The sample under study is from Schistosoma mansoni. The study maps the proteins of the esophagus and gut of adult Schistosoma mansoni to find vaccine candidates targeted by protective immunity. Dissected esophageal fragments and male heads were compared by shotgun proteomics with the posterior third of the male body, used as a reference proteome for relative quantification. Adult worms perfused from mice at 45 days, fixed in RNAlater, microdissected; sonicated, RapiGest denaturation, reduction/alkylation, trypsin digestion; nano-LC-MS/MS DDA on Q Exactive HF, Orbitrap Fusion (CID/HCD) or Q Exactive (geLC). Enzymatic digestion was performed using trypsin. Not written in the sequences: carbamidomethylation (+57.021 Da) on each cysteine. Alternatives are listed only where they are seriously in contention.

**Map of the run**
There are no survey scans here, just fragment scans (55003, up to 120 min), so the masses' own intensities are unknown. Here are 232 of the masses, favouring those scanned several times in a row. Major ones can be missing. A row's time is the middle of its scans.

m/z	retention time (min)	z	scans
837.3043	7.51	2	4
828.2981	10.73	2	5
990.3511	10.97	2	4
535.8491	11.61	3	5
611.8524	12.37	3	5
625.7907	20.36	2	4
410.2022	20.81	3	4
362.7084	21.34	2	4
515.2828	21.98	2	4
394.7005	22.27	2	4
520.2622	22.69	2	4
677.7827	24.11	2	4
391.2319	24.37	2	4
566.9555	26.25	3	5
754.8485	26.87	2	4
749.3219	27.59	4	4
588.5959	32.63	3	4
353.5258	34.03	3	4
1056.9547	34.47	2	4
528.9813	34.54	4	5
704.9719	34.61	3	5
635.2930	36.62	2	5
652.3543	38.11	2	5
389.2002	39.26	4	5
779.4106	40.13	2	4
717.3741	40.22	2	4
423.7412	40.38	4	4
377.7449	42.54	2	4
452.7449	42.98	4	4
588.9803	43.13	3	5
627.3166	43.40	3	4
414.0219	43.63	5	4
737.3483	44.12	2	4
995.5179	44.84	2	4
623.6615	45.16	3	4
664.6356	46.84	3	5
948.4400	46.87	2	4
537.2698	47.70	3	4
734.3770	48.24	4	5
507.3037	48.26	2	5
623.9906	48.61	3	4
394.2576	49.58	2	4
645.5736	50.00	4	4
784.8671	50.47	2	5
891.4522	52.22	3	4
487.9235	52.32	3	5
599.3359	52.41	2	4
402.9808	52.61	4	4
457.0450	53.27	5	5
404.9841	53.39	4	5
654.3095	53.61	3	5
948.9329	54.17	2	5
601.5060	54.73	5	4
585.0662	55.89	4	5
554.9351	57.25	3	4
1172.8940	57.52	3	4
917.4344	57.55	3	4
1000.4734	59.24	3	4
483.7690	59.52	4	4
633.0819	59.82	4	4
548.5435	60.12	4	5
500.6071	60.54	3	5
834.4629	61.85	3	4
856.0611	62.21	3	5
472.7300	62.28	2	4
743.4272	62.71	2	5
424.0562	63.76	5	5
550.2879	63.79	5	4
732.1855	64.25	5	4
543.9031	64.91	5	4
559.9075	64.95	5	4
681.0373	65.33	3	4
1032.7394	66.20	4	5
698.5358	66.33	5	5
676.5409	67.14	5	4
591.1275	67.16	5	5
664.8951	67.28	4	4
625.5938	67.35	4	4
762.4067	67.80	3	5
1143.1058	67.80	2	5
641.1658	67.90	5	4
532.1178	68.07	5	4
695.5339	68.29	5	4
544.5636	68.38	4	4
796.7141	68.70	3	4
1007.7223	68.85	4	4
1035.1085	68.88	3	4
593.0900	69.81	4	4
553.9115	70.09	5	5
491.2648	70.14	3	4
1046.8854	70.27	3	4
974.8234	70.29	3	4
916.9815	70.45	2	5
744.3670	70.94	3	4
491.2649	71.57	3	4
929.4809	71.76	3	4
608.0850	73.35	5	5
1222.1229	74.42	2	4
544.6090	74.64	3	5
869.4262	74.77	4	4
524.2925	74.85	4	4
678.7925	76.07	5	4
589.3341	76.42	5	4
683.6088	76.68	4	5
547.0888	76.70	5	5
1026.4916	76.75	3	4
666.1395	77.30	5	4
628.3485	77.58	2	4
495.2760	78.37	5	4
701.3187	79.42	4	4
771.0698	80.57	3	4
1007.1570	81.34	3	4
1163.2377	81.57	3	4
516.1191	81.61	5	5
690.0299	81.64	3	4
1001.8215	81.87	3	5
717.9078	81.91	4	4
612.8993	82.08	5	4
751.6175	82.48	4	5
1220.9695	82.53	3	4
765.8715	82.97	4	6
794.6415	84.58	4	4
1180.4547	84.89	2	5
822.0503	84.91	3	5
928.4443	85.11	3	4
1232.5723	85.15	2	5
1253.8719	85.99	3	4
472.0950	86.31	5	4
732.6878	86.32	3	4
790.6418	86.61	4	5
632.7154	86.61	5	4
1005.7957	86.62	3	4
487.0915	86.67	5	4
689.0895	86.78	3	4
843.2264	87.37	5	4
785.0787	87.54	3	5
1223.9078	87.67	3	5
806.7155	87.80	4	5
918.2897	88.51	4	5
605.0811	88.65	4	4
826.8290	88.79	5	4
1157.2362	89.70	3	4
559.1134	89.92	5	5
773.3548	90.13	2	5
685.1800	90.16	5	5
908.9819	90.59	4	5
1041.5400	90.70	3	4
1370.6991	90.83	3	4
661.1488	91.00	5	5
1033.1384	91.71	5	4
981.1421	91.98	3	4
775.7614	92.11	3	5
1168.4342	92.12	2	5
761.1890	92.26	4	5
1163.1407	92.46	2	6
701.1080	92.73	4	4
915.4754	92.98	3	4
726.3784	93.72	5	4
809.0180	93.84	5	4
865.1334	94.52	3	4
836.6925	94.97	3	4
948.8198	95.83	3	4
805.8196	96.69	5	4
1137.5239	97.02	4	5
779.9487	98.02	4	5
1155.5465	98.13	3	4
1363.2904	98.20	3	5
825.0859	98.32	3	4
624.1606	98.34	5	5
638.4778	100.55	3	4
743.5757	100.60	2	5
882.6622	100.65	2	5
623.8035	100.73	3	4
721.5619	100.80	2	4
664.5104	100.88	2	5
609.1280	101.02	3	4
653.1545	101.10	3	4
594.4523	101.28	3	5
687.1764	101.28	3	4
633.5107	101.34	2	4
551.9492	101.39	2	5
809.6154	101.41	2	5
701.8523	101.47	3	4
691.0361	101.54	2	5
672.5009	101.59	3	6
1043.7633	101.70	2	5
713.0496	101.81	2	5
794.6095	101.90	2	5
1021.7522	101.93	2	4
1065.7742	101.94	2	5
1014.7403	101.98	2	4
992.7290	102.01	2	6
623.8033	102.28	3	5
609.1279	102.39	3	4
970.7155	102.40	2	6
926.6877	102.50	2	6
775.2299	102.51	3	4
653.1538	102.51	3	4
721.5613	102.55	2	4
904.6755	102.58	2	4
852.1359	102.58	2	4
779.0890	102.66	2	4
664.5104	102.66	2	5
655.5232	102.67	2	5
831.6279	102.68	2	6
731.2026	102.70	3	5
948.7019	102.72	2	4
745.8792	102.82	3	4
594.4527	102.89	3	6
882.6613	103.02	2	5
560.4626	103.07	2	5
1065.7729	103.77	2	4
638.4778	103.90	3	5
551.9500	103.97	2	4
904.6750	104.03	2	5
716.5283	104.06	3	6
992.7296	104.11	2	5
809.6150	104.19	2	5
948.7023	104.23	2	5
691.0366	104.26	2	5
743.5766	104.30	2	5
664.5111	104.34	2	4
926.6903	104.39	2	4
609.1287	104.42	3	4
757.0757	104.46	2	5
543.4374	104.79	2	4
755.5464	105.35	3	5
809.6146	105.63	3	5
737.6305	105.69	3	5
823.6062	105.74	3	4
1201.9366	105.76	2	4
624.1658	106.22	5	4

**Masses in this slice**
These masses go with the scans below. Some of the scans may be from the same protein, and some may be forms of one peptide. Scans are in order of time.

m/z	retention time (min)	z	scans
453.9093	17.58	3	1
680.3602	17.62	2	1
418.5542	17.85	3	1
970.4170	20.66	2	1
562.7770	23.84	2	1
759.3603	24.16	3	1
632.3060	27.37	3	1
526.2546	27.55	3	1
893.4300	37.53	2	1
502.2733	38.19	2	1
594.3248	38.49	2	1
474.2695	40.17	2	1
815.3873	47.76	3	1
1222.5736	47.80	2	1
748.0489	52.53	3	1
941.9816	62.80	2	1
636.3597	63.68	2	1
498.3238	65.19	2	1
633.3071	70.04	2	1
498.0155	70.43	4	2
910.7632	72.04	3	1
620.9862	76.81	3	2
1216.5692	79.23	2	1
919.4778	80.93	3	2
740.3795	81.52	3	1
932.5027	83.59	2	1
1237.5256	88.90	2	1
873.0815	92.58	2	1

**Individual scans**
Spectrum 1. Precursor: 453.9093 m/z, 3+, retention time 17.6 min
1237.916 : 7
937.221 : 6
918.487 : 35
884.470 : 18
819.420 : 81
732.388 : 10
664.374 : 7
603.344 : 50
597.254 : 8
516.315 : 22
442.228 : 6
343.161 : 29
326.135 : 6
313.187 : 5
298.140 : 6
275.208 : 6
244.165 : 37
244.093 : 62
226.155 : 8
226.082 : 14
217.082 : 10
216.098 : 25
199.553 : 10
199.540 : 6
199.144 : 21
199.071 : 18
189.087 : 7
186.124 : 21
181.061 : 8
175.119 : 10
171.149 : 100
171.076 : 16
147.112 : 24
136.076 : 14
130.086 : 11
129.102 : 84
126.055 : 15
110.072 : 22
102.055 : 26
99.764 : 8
Peak annotations:
a2: 171.149
y1-H2O: 129.102
y8: 819.420
internal-NE: 244.093
y6: 603.344
y2: 244.165
y9: 918.487
internal-VNE: 343.161
imm(E): 102.055
internal-NE-CO: 216.098
y1: 147.112
y5: 516.315
internal-GK: 186.124
b2: 199.144
internal-SE-H2O: 199.071
internal-NE-H2O: 226.082
y1-NH3: 130.086
internal-SE: 217.082
y7: 732.388
y2-H2O: 226.155
internal-SE-CO: 189.087
b4: 442.228
b3: 313.187
Best match: VVNEVSESSGKPK (very high, 99%)
Source protein: Putative alpha-amylase (A0A3Q0KEK4)

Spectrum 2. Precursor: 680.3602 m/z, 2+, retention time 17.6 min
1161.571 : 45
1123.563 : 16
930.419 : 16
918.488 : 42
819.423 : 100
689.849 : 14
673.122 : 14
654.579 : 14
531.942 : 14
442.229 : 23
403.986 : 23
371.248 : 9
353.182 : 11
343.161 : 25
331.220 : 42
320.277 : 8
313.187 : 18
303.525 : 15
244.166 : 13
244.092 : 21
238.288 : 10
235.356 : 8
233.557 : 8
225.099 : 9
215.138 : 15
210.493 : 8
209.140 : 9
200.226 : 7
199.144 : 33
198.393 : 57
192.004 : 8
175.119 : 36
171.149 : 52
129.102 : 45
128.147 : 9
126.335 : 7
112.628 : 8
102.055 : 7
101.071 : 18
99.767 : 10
The same neutral mass as scan 1, at another charge and at about the same time. The peaks in common include scan 1's b2, b3, b4, y2, y8 and y9.
Peak annotations:
y8: 819.423
a2: 171.149
y11: 1161.571
y1-H2O: 129.102
y9: 918.488
b2: 199.144
internal-VNE: 343.161
b4: 442.229
b3: 313.187
y2: 244.166
imm(E): 102.055
Best match: VVNEVSESSGKPK (high, 90%)
Source protein: Putative alpha-amylase (A0A3Q0KEK4)

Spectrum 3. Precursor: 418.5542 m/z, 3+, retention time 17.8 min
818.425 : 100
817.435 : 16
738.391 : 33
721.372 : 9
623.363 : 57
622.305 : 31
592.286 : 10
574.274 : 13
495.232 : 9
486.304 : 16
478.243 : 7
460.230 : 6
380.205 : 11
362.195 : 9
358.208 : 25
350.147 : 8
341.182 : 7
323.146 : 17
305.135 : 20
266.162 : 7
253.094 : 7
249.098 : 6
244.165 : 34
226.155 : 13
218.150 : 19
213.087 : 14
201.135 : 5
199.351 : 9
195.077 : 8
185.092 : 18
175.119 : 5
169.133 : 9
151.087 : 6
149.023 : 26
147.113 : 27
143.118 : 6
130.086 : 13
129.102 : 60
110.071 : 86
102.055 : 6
Peak annotations:
y8: 818.425
imm(H): 110.071
y1-H2O: 129.102
y6: 622.305
y1: 147.113
y2: 218.150
internal-GQH: 323.146
y1-NH3: 130.086
y7: 721.372
y9^2: 478.243
a2: 143.118
imm(E): 102.055
Best match: LGQHPVTSSEAK (very high, 99%)
Source protein: Putative rho GTPase (A0A3Q0KPD9)

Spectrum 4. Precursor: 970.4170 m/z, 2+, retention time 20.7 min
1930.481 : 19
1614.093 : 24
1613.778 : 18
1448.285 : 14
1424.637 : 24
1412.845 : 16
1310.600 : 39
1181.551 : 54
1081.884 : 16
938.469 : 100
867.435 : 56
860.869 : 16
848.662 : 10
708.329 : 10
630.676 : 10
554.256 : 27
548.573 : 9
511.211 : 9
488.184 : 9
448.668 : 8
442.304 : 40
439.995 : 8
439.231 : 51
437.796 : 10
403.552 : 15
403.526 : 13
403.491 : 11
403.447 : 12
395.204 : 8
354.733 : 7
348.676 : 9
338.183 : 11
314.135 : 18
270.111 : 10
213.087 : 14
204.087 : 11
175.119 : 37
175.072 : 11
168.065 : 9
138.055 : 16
Peak annotations:
y8: 938.469
y7: 867.435
y10: 1181.551
y3: 439.231
y11: 1310.600
y1: 175.119
y4: 554.256
y12: 1424.637
internal-PDT: 314.135
y15-NH3^2: 860.869
internal-PD: 213.087
a2: 175.072
y2: 338.183
Best match: DSPDTNENEAGQKDTYR (very high, 99%)
Source protein: Putative alpha-amylase (A0A3Q0KEK4)

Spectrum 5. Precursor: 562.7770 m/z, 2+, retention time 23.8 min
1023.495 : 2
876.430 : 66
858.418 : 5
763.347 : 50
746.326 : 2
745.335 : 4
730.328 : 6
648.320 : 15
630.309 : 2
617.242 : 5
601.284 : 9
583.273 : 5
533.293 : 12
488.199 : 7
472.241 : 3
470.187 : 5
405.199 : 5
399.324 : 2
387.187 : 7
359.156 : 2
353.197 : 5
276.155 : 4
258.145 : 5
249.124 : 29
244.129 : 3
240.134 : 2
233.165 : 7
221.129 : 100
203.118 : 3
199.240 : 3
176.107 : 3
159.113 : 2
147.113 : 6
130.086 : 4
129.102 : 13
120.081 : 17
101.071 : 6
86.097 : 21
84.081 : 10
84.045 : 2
Peak annotations:
a2: 221.129
y7: 876.430
y6: 763.347
b2: 249.124
imm(L/I): 86.097
imm(F): 120.081
y5: 648.320
y1-H2O: 129.102
y4: 533.293
imm(K-NH3): 84.081
y3-H2O: 387.187
internal-DDKE: 488.199
y1: 147.113
y7-H2O: 858.418
y3: 405.199
y2-H2O: 258.145
y2: 276.155
y6-H2O: 745.335
y1-NH3: 130.086
internal-IDDK: 472.241
internal-DK: 244.129
imm(E-H2O): 84.045
y6-NH3: 746.326
y8: 1023.495
y5-H2O: 630.309
internal-DDK: 359.156
Best match: TFIDDKEEK (very high, 99%)
Source protein: Serpin, putative (G4LYU6)

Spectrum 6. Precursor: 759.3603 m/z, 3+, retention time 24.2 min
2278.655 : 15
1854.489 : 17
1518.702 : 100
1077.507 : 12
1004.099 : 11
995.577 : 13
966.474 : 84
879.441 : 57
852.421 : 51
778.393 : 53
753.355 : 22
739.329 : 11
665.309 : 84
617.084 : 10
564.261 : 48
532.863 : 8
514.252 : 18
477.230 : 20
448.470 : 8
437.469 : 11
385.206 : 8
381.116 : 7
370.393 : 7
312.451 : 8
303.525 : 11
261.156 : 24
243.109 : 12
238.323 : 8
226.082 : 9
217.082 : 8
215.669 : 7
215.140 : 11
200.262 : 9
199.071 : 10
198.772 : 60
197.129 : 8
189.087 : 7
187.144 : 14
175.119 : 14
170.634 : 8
Peak annotations:
y9: 966.474
y6: 665.309
y8: 879.441
y7: 778.393
b8: 852.421
y5: 564.261
y2: 261.156
b7: 753.355
y4: 477.230
a2: 187.144
y10-NH3: 1077.507
internal-NQ: 243.109
b2: 215.140
internal-ES-H2O: 199.071
b2-H2O: 197.129
internal-ES: 217.082
internal-ST: 189.087
Best match: ITESHGQVSENQSTITSSENK (very high, 99%)
Source protein: Putative beclin (A0A3Q0KFL0)

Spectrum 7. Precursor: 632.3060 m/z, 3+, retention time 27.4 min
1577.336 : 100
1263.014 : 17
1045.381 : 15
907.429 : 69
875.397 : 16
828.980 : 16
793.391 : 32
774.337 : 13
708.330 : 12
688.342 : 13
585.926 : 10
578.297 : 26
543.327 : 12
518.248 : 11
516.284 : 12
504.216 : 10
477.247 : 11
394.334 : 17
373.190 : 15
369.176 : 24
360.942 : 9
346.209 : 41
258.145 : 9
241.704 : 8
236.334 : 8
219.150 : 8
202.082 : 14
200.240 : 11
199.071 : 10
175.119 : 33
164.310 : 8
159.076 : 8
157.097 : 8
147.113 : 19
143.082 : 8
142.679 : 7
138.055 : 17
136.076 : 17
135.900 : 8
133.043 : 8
Peak annotations: -
Best match: unidentified

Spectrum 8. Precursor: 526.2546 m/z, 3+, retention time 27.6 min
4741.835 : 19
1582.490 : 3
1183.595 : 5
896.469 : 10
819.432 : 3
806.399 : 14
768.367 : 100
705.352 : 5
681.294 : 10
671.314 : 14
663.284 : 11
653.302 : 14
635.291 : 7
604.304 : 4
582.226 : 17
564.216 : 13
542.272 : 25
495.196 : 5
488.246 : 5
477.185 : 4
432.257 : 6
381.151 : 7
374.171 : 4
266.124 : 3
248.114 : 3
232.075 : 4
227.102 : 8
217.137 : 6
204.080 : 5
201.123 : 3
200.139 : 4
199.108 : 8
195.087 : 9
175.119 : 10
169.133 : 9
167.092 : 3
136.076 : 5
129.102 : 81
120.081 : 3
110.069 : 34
Peak annotations:
y6: 768.367
imm(H): 110.069
y4: 542.272
b7: 582.226
y5-H2O: 653.302
y5: 671.314
b7-H2O: 564.216
b8-H2O: 663.284
b8: 681.294
y7: 896.469
y1: 175.119
b2: 195.087
internal-PE: 227.102
internal-PE-CO: 199.108
b4: 381.151
b6: 495.196
imm(Y): 136.076
internal-PEF: 374.171
b6-H2O: 477.185
imm(F): 120.081
b3-H2O: 248.114
a2: 167.092
b3: 266.124
Best match: HGADGGSVKPEFYGR (very high, 99%)
Source protein: 1-phosphatidylinositol-5-phosphate 4-kinase (A0A5K4FBY6)

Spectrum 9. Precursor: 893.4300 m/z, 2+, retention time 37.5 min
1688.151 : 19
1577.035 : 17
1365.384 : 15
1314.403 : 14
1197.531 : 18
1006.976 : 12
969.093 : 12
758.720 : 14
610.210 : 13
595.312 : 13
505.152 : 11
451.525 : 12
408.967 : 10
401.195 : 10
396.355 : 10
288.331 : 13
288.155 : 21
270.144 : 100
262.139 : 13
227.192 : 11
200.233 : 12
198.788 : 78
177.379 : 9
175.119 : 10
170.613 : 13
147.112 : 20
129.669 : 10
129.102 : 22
Peak annotations:
b3-H2O: 270.144
y1-H2O: 129.102
b3: 288.155
y1: 147.112
y11: 1197.531
y5: 595.312
y2: 262.139
Best match: SSLVTTDSSANQGYIDK (high, 90%)
Source protein: Solute carrier family 33 (Acetyl-CoA transporter, putative) (A0A3Q0KI05)

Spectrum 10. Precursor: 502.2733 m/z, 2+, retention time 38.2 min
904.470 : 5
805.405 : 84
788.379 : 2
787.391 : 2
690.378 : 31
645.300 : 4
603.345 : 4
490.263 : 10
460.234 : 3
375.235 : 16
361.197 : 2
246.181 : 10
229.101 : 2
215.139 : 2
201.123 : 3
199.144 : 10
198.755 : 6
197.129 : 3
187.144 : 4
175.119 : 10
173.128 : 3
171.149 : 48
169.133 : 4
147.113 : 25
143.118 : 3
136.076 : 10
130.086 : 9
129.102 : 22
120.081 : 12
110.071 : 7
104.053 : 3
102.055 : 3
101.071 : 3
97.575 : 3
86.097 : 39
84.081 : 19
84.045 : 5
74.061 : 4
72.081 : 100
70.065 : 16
Peak annotations:
imm(V): 72.081
y7: 805.405
a2: 171.149
imm(L/I): 86.097
y6: 690.378
y3: 375.235
y4: 490.263
b2: 199.144
y1: 175.119
y8: 904.470
y5: 603.345
internal-SL: 201.123
internal-SL-CO: 173.128
y7-H2O: 787.391
y7-NH3: 788.379
Best match: VVDSLDSIR (very high, 99%)
Source protein: Transmembrane protein (A0A3Q0KSY7)

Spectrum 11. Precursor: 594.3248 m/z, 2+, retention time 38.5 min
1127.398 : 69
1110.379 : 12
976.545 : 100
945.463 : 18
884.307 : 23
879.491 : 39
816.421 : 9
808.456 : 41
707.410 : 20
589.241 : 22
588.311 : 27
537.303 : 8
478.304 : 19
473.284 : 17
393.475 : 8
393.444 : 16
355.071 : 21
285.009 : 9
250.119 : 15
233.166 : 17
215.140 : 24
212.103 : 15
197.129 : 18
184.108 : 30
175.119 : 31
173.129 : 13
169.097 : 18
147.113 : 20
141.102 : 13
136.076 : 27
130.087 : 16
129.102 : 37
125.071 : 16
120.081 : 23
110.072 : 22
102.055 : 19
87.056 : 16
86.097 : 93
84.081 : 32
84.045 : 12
Peak annotations:
y9: 976.545
imm(L/I): 86.097
y7: 808.456
y8: 879.491
y1-H2O: 129.102
imm(K-NH3): 84.081
a2: 184.108
imm(F): 120.081
y1: 147.113
y6: 707.410
y4: 478.304
internal-PA: 169.097
a1: 87.056
y1-NH3: 130.087
b2: 212.103
internal-PA-CO: 141.102
imm(Q-NH3): 84.045
y10^2: 537.303
Best match: NPPATTQFALK (very high, 99%)
Source protein: Transmembrane protein (A0A3Q0KSY7)
Looks chimeric with: ELEDIDAVQR, charge 2, m/z 594.30; its peaks: y1 175.119, y4 473.284, y5 588.311, y7 816.421, y8 945.463

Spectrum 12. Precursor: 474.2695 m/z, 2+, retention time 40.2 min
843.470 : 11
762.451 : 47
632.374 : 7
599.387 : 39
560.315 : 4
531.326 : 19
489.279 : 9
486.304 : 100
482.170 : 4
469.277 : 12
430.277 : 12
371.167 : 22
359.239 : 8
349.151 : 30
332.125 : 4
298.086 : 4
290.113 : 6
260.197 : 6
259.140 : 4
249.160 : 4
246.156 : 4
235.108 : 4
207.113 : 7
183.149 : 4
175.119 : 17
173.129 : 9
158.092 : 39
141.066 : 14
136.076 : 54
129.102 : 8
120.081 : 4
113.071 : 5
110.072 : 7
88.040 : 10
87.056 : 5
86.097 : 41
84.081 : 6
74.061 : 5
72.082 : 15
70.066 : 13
Peak annotations:
y4: 486.304
imm(Y): 136.076
y6: 762.451
imm(L/I): 86.097
y5: 599.387
a2: 158.092
b3: 349.151
y1: 175.119
imm(P): 70.066
y4-NH3: 469.277
internal-AY-CO: 207.113
a1: 87.056
imm(T): 74.061
y2-NH3: 259.140
b3-NH3: 332.125
internal-AY: 235.108
Best match: NAYIPLTR (very high, 99%)
Source protein: Transmembrane protein (A0A3Q0KSY7)

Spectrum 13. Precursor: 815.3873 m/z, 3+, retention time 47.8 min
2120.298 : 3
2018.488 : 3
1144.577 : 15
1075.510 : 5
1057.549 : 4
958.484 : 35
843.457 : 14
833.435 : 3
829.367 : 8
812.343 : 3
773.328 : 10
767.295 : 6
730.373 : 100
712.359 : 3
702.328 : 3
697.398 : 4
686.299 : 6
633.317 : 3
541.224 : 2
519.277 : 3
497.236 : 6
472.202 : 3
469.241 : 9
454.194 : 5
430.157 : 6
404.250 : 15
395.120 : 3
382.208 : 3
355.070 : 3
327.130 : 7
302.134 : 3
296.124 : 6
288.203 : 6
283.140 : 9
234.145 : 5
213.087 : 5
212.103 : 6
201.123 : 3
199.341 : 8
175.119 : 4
Peak annotations:
y7: 730.373
y9: 958.484
y4: 404.250
y11: 1144.577
y8: 843.457
internal-PNAVS: 469.241
internal-PNA: 283.140
b9: 829.367
internal-PND: 327.130
internal-PN: 212.103
b5-H2O: 430.157
internal-PNDGL: 497.236
y2: 234.145
internal-PD: 213.087
y10: 1057.549
internal-LS: 201.123
internal-PDTAS: 472.202
y5: 519.277
internal-SVD: 302.134
y7-H2O: 712.359
y6: 633.317
internal-PNAV: 382.208
b9-NH3: 812.343
Best match: GSESSPNAVSPDTASVDIPNDGLSK (high, 90%)
Source protein: Transmembrane protein (A0A3Q0KSY7)

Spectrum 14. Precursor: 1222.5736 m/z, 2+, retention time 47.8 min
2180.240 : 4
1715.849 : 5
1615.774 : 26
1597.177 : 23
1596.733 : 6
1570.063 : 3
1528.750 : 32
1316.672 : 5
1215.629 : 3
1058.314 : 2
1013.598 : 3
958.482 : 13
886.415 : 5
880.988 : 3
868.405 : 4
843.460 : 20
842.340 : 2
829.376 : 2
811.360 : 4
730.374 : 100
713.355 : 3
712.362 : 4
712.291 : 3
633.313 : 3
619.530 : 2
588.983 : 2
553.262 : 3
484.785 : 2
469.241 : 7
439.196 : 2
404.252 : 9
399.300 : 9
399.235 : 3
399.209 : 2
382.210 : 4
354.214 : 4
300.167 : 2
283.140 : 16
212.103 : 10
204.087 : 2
Same neutral mass as scan 13, in a different charge state and at about the same time. Shared peaks include scan 13's b9, y4, y6, y7, y8 and y9.
Peak annotations:
y7: 730.374
y15: 1528.750
y16: 1615.774
y8: 843.460
internal-PNA: 283.140
y9: 958.482
internal-PN: 212.103
y4: 404.252
internal-PNAVS: 469.241
y13: 1316.672
y7-H2O: 712.362
b9-H2O: 811.360
internal-PNAV: 382.210
b8-H2O: 712.291
y12: 1215.629
y7-NH3: 713.355
y6: 633.313
b9: 829.376
Best match: GSESSPNAVSPDTASVDIPNDGLSK (high, 90%)
Source protein: Transmembrane protein (A0A3Q0KSY7)

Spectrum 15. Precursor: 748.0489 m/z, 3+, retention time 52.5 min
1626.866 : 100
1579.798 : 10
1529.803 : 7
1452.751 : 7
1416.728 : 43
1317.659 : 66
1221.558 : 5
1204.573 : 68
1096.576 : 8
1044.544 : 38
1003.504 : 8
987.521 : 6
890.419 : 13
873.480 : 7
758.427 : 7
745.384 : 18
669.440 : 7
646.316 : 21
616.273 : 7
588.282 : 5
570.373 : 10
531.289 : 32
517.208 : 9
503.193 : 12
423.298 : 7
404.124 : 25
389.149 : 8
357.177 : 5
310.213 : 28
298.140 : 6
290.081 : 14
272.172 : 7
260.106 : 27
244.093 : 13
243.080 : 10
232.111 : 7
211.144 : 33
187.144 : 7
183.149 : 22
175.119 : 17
Peak annotations:
y14: 1626.866
y10: 1204.573
y11: 1317.659
y12: 1416.728
y9: 1044.544
internal-IP: 211.144
y4: 531.289
internal-PIV: 310.213
b2: 260.106
internal-CEN: 404.124
internal-IP-CO: 183.149
y5: 646.316
y6: 745.384
y1: 175.119
internal-CE: 290.081
internal-EN: 244.093
b4: 503.193
b14-NH3: 1579.798
internal-CENI: 517.208
b3: 389.149
y7: 873.480
internal-IPIV: 423.298
b5: 616.273
a2: 232.111
y13: 1529.803
y8: 987.521
internal-ENI: 357.177
a5: 588.282
Best match: VCENIPIVLCGNKVDIQDR (very high, 99%)
Source protein: GTP-binding nuclear protein (G4V793)

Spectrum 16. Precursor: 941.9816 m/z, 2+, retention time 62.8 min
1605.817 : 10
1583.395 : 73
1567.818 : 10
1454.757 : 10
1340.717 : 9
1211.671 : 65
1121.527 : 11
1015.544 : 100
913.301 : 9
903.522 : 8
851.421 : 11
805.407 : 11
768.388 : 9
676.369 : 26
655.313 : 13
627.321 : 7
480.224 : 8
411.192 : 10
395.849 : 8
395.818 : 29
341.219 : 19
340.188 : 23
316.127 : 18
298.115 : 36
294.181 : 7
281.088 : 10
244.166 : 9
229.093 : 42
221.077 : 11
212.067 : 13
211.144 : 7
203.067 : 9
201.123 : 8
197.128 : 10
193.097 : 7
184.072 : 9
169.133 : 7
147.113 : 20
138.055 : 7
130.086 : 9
Peak annotations:
y8: 1015.544
y10: 1211.671
b2: 229.093
b3-H2O: 298.115
y5: 676.369
internal-PLE: 340.188
y1: 147.113
b3: 316.127
internal-PLEWE: 655.313
b2-NH3: 212.067
y6: 805.407
y13: 1567.818
internal-PV: 197.128
b4-H2O: 411.192
y12: 1454.757
y11: 1340.717
y1-NH3: 130.086
internal-SL: 201.123
internal-PL: 211.144
internal-PV-CO: 169.133
internal-PVP: 294.181
Best match: NNSLNEPVPLEWELTK (very high, 99%)
Source protein: Enhancer of mRNA-decapping protein 4 (A0A3Q0KRM3)

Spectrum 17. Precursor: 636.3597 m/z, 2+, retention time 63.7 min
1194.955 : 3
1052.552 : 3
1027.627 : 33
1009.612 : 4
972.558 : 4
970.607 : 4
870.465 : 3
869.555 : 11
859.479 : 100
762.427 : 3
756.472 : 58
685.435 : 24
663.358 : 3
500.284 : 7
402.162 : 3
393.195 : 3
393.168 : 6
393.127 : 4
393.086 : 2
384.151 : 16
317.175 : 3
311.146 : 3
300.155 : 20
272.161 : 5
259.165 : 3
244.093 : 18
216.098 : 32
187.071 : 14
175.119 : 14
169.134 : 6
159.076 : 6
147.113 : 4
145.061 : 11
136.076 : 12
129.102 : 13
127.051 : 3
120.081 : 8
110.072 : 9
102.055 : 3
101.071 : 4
Peak annotations:
y7: 859.479
b3: 300.155
y1: 175.119
b2: 187.071
imm(F): 120.081
a2: 159.076
a3: 272.161
y8: 972.558
y5: 663.358
y6: 762.427
imm(E): 102.055
b8: 870.465
Best match: GELIPVNFLNR (very high, 99%)
Source protein: Serpin, putative (G4LYU6)

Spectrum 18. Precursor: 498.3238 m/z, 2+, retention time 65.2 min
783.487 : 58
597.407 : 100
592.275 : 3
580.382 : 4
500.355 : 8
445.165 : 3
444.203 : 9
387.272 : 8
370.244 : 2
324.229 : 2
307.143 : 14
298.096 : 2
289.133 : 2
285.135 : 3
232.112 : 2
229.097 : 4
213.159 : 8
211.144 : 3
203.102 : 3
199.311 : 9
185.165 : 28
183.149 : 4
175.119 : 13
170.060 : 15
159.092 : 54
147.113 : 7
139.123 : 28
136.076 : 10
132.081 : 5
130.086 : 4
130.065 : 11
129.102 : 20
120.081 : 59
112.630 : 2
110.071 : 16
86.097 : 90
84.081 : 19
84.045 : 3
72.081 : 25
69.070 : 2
Peak annotations:
y5: 597.407
imm(L/I): 86.097
y6: 783.487
imm(W): 159.092
a2: 185.165
imm(V): 72.081
y1: 175.119
y3: 387.272
b2: 213.159
y4: 500.355
y5-NH3: 580.382
internal-PI-CO: 183.149
internal-PI: 211.144
internal-PIL: 324.229
y3-NH3: 370.244
Best match: IVWPILVR (very high, 99%)
Source protein: TBC1 domain family (G4VRQ0)

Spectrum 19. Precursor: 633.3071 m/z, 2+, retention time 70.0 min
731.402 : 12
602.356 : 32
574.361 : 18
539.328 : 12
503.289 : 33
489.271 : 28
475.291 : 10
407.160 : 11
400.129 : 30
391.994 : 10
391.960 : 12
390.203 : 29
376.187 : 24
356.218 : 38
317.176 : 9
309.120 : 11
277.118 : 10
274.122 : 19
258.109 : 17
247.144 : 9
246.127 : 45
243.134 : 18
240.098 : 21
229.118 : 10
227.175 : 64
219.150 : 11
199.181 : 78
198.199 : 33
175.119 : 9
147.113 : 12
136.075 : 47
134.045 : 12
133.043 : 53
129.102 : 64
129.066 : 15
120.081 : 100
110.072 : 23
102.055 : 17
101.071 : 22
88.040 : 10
Peak annotations:
imm(F): 120.081
a2: 199.181
b2: 227.175
imm(C(cam)): 133.043
b3: 356.218
b4: 503.289
b5: 602.356
internal-LEF: 390.203
internal-LEFV: 489.271
internal-EFV: 376.187
imm(Q): 101.071
a5: 574.361
imm(E): 102.055
y1: 134.045
b6: 731.402
y3: 407.160
a4: 475.291
imm(D): 88.040
y2-H2O: 229.118
Best match: LLEFVEQCID (very high, 99%)
Source protein: 1-phosphatidylinositol-5-phosphate 4-kinase (A0A5K4FBY6)

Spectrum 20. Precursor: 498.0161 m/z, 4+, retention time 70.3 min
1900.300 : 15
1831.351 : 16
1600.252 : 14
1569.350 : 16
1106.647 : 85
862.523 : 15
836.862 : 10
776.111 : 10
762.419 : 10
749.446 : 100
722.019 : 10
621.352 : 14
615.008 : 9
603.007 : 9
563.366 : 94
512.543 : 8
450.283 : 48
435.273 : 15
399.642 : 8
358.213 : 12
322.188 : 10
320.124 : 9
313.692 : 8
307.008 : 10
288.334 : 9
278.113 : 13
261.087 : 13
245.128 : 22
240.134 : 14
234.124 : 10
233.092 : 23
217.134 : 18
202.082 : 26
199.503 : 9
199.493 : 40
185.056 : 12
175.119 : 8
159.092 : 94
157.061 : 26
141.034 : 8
Peak annotations:
y5: 749.446
imm(W): 159.092
y4: 563.366
y8: 1106.647
y3: 450.283
b2: 202.082
internal-PF: 245.128
y3-NH3^2: 217.134
y6: 862.523
internal-NY: 278.113
internal-PFL: 358.213
b2-NH3: 185.056
Best match: SNYNFEKPFLWLFRK (high, 90%)
Source protein: GTP-binding nuclear protein (G4V793)

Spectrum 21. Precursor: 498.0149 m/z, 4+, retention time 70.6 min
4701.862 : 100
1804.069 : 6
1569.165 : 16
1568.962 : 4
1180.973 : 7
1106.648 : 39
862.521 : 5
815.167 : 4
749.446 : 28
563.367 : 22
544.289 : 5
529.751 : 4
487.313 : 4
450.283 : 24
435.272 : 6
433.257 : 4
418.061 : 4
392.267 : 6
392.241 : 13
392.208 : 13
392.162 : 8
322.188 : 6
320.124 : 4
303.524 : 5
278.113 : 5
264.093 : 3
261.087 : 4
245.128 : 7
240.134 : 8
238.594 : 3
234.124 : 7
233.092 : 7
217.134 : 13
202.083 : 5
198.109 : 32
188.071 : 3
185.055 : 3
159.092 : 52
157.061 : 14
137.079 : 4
The same precursor as scan 20 and at about the same time. The peaks in common include scan 20's b2, y3, y4, y5 and y8.
Peak annotations:
imm(W): 159.092
y8: 1106.648
y5: 749.446
y3: 450.283
y4: 563.367
y3-NH3^2: 217.134
internal-PFLW: 544.289
b2: 202.083
y3-NH3: 433.257
b2-NH3: 185.055
Best match: SNYNFEKPFLWLFRK (high, 90%)
Source protein: GTP-binding nuclear protein (G4V793)

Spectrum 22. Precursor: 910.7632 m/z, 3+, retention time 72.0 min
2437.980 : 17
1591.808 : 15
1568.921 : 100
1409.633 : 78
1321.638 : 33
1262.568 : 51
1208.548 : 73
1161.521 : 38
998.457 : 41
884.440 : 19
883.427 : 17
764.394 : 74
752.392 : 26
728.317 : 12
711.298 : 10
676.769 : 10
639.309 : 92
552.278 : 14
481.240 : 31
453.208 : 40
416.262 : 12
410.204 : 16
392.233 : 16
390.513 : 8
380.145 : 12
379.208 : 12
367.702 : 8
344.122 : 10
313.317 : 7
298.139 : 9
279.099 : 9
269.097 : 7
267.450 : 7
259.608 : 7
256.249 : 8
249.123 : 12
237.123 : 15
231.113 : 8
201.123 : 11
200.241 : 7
Peak annotations:
y5: 639.309
y11: 1409.633
b8: 764.394
b12: 1208.548
y10: 1262.568
y8: 998.457
y3: 453.208
y9: 1161.521
b13: 1321.638
b5: 481.240
y6: 752.392
y7: 883.427
internal-PPTN: 410.204
y4: 552.278
internal-FT: 249.123
internal-TYD: 380.145
internal-VT: 201.123
internal-NND: 344.122
internal-YD: 279.099
internal-FT-H2O: 231.113
Best match: APPTNPSVTNNDIFTYDMLSVYDR (very high, 99%)
Source protein: Putative alpha-amylase (A0A3Q0KEK4)

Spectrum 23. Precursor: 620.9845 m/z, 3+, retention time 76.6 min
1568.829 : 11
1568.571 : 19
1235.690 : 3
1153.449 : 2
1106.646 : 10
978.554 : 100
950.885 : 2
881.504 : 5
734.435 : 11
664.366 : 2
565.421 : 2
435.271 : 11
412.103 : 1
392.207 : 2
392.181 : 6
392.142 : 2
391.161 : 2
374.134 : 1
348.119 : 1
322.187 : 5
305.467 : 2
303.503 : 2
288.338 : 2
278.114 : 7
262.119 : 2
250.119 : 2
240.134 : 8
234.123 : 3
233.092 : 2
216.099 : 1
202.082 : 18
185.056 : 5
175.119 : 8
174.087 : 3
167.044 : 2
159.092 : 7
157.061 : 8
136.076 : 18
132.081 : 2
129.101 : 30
Compared with scan 21, this peptide measures about 128.10 Da lighter. Recurring here: scan 21's b2. Shifted by that mass: scan 21's y3 to 322.187 (y2 here), y4 to 435.271 (y3 here), y8 to 978.554 (y7 here).
Peak annotations:
y7: 978.554
imm(Y): 136.076
b2: 202.082
y5: 734.435
y3: 435.271
y8: 1106.646
y1: 175.119
imm(W): 159.092
internal-NY: 278.114
y6: 881.504
b2-NH3: 185.056
y2: 322.187
internal-NF-CO: 234.123
a2: 174.087
y9: 1235.690
internal-NY-CO: 250.119
internal-NFE: 391.161
internal-NF: 262.119
b3-NH3: 348.119
Best match: SNYNFEKPFLWLFR (very high, 99%)
Source protein: GTP-binding nuclear protein (G4V793)

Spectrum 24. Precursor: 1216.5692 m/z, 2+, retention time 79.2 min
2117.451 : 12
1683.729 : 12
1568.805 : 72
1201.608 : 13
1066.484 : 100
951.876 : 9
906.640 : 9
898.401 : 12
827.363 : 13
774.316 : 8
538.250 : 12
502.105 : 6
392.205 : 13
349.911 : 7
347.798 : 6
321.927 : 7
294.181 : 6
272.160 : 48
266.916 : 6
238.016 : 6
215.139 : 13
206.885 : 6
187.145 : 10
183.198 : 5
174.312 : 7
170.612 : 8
Peak annotations:
y10: 1066.484
b3: 272.160
y7: 827.363
b2: 215.139
y8: 898.401
y4: 538.250
a2: 187.145
y2: 294.181
Best match: TLGLVDDFYNIDPAAGTMEDFK (high, 90%)
Source protein: Putative alpha-amylase (A0A3Q0KEK4)

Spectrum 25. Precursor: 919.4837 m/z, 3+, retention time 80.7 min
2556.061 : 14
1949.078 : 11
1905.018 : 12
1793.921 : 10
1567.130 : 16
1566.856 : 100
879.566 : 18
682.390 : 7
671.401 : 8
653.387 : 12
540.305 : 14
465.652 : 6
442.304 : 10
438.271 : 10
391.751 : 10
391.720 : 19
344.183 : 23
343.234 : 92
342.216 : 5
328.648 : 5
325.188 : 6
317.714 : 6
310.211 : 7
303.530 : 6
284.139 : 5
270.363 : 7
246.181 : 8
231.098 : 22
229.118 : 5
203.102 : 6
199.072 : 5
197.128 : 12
Peak annotations:
y3: 343.234
b3: 344.183
b2: 231.098
y8: 879.566
b5-H2O: 540.305
b6-H2O: 653.387
internal-VP: 197.128
internal-PINL: 438.271
y4: 442.304
b6: 671.401
y2: 246.181
internal-LVP: 310.211
a2: 203.102
internal-PIN: 325.188
internal-ID: 229.118
Best match: TELLTLIDATTADSETSDPINLVPVK (high, 90%)
Source protein: Putative beclin (A0A3Q0KFL0)

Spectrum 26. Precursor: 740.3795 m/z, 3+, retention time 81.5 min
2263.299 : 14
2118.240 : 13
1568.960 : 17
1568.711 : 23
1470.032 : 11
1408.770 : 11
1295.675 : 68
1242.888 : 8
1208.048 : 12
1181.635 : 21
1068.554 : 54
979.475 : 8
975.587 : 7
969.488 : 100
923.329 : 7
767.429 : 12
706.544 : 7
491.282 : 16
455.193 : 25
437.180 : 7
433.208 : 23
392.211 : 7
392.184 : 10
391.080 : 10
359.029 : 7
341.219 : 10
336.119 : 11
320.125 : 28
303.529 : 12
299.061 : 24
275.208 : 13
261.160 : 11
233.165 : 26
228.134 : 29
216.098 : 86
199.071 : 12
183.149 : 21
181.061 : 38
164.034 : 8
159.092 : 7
Peak annotations:
y8: 969.488
b2: 216.098
y11: 1295.675
y9: 1068.554
internal-LN: 228.134
internal-DGF: 320.125
internal-FL-CO: 233.165
internal-DGFL: 433.208
y10: 1181.635
y4: 491.282
y2: 275.208
y6: 767.429
b2-NH3: 199.071
y12: 1408.770
internal-FL: 261.160
internal-YDG: 336.119
internal-LLN: 341.219
internal-DLY: 392.184
Best match: SQYDGFLLNLVSDLYSEKK (very high, 99%)
Source protein: Signal peptidase complex subunit 2 (A0A3Q0KDE8)

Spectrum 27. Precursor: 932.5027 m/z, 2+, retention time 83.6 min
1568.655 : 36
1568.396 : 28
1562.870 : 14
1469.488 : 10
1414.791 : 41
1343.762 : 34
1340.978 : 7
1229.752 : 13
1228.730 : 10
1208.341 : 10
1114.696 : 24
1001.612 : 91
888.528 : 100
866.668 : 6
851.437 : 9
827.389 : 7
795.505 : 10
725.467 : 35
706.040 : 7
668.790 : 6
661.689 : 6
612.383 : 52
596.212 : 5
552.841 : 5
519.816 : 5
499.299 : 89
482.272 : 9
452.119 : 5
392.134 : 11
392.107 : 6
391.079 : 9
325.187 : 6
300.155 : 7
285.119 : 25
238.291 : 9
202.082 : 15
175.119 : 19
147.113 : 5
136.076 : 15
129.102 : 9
Peak annotations:
y7: 888.528
y8: 1001.612
y4: 499.299
y5: 612.383
y12: 1414.791
y6: 725.467
y11: 1343.762
b3-H2O: 285.119
y9: 1114.696
y1: 175.119
imm(Y): 136.076
b2: 202.082
y10: 1228.730
y4-NH3: 482.272
internal-LPN: 325.187
Best match: NSTFADNLLYLLPNLR (very high, 99%)
Source protein: Transmembrane protein (A0A3Q0KSY7)

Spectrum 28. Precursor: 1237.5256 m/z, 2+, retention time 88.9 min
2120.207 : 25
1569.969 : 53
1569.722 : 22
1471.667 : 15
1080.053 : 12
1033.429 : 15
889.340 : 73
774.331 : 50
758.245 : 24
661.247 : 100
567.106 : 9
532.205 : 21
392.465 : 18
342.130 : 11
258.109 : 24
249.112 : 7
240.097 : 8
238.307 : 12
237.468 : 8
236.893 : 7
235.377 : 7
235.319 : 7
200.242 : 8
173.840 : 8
Peak annotations:
b5: 661.247
y8: 889.340
b6: 774.331
internal-EQ: 258.109
b4: 532.205
b8: 1033.429
internal-PDE: 342.130
internal-EQ-H2O: 240.097
Best match: (pyro)-QYEQEIQMAAEAPLPDEGDEDL (low, 60%)
Source protein: GTP-binding nuclear protein (G4V793), if the peptide is right

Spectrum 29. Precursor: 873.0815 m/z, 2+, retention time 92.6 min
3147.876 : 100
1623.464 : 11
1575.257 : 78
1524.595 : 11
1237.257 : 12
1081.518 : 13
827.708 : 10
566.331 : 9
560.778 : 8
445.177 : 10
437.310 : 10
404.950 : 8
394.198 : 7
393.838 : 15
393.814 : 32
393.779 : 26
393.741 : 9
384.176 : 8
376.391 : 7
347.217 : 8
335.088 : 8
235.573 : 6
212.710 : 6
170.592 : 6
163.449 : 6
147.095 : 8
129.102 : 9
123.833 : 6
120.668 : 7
Peak annotations: -
Best match: unidentified

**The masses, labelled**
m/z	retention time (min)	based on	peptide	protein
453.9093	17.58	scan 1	VVNEVSESSGKPK	Putative alpha-amylase (A0A3Q0KEK4)
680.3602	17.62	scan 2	VVNEVSESSGKPK	Putative alpha-amylase (A0A3Q0KEK4)
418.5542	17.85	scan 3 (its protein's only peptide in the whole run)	LGQHPVTSSEAK	Putative rho GTPase (A0A3Q0KPD9) (rests on one peptide)
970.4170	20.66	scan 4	DSPDTNENEAGQKDTYR	Putative alpha-amylase (A0A3Q0KEK4)
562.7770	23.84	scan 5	TFIDDKEEK	Serpin, putative (G4LYU6)
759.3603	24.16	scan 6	ITESHGQVSENQSTITSSENK	Putative beclin (A0A3Q0KFL0)
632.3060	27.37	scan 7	unknown	-
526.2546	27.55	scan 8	HGADGGSVKPEFYGR	1-phosphatidylinositol-5-phosphate 4-kinase (A0A5K4FBY6)
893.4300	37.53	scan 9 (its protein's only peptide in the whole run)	SSLVTTDSSANQGYIDK	Solute carrier family 33 (Acetyl-CoA transporter, putative) (A0A3Q0KI05) (rests on one peptide)
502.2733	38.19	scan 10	VVDSLDSIR	Transmembrane protein (A0A3Q0KSY7)
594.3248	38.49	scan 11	NPPATTQFALK	Transmembrane protein (A0A3Q0KSY7)
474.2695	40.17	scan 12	NAYIPLTR	Transmembrane protein (A0A3Q0KSY7)
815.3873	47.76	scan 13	GSESSPNAVSPDTASVDIPNDGLSK	Transmembrane protein (A0A3Q0KSY7)
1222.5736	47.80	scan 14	GSESSPNAVSPDTASVDIPNDGLSK	Transmembrane protein (A0A3Q0KSY7)
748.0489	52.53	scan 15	VCENIPIVLCGNKVDIQDR	GTP-binding nuclear protein (G4V793)
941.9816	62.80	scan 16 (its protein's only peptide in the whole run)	NNSLNEPVPLEWELTK	Enhancer of mRNA-decapping protein 4 (A0A3Q0KRM3) (rests on one peptide)
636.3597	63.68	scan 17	GELIPVNFLNR	Serpin, putative (G4LYU6)
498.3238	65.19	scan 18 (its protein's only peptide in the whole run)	IVWPILVR	TBC1 domain family (G4VRQ0) (rests on one peptide)
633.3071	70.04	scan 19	LLEFVEQCID	1-phosphatidylinositol-5-phosphate 4-kinase (A0A5K4FBY6)
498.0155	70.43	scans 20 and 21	SNYNFEKPFLWLFRK	GTP-binding nuclear protein (G4V793)
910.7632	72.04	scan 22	APPTNPSVTNNDIFTYDMLSVYDR	Putative alpha-amylase (A0A3Q0KEK4)
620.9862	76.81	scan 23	SNYNFEKPFLWLFR	GTP-binding nuclear protein (G4V793)
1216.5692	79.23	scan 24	TLGLVDDFYNIDPAAGTMEDFK	Putative alpha-amylase (A0A3Q0KEK4)
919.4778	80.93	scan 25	TELLTLIDATTADSETSDPINLVPVK	Putative beclin (A0A3Q0KFL0)
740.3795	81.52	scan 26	SQYDGFLLNLVSDLYSEKK	Signal peptidase complex subunit 2 (A0A3Q0KDE8)
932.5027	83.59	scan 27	NSTFADNLLYLLPNLR	Transmembrane protein (A0A3Q0KSY7)
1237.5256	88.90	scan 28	(pyro)-QYEQEIQMAAEAPLPDEGDEDL (uncertain)	GTP-binding nuclear protein (G4V793), if the peptide is right
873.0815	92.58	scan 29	unknown	-

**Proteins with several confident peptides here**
- Scans 1, 2, 4, 22 and 24: 4 peptides of Putative alpha-amylase (A0A3Q0KEK4). These scans cover residues 24-40, 157-178, 326-338 and 386-409 of its 640 residues.
- Scans 5 and 17: 2 peptides of Serpin, putative (G4LYU6). These scans cover residues 105-113 and 143-153 of its 406 residues.
- Scans 6 and 25: 2 peptides of Putative beclin (A0A3Q0KFL0). These scans cover residues 53-78 and 210-230 of its 597 residues.
- Scans 8 and 19: 2 peptides of 1-phosphatidylinositol-5-phosphate 4-kinase (A0A5K4FBY6). These scans cover residues 538-552 and 554-563 of its 563 residues.
- Scans 10, 11, 12, 13, 14 and 27: 5 peptides of Transmembrane protein (A0A3Q0KSY7). These scans cover residues 38-65, 305-320 and 513-537 of its 564 residues.
- Scans 15, 20, 21 and 23: 3 peptides of GTP-binding nuclear protein (G4V793). These scans cover residues 110-128 and 152-166 of its 216 residues. Scan 28 may belong here too.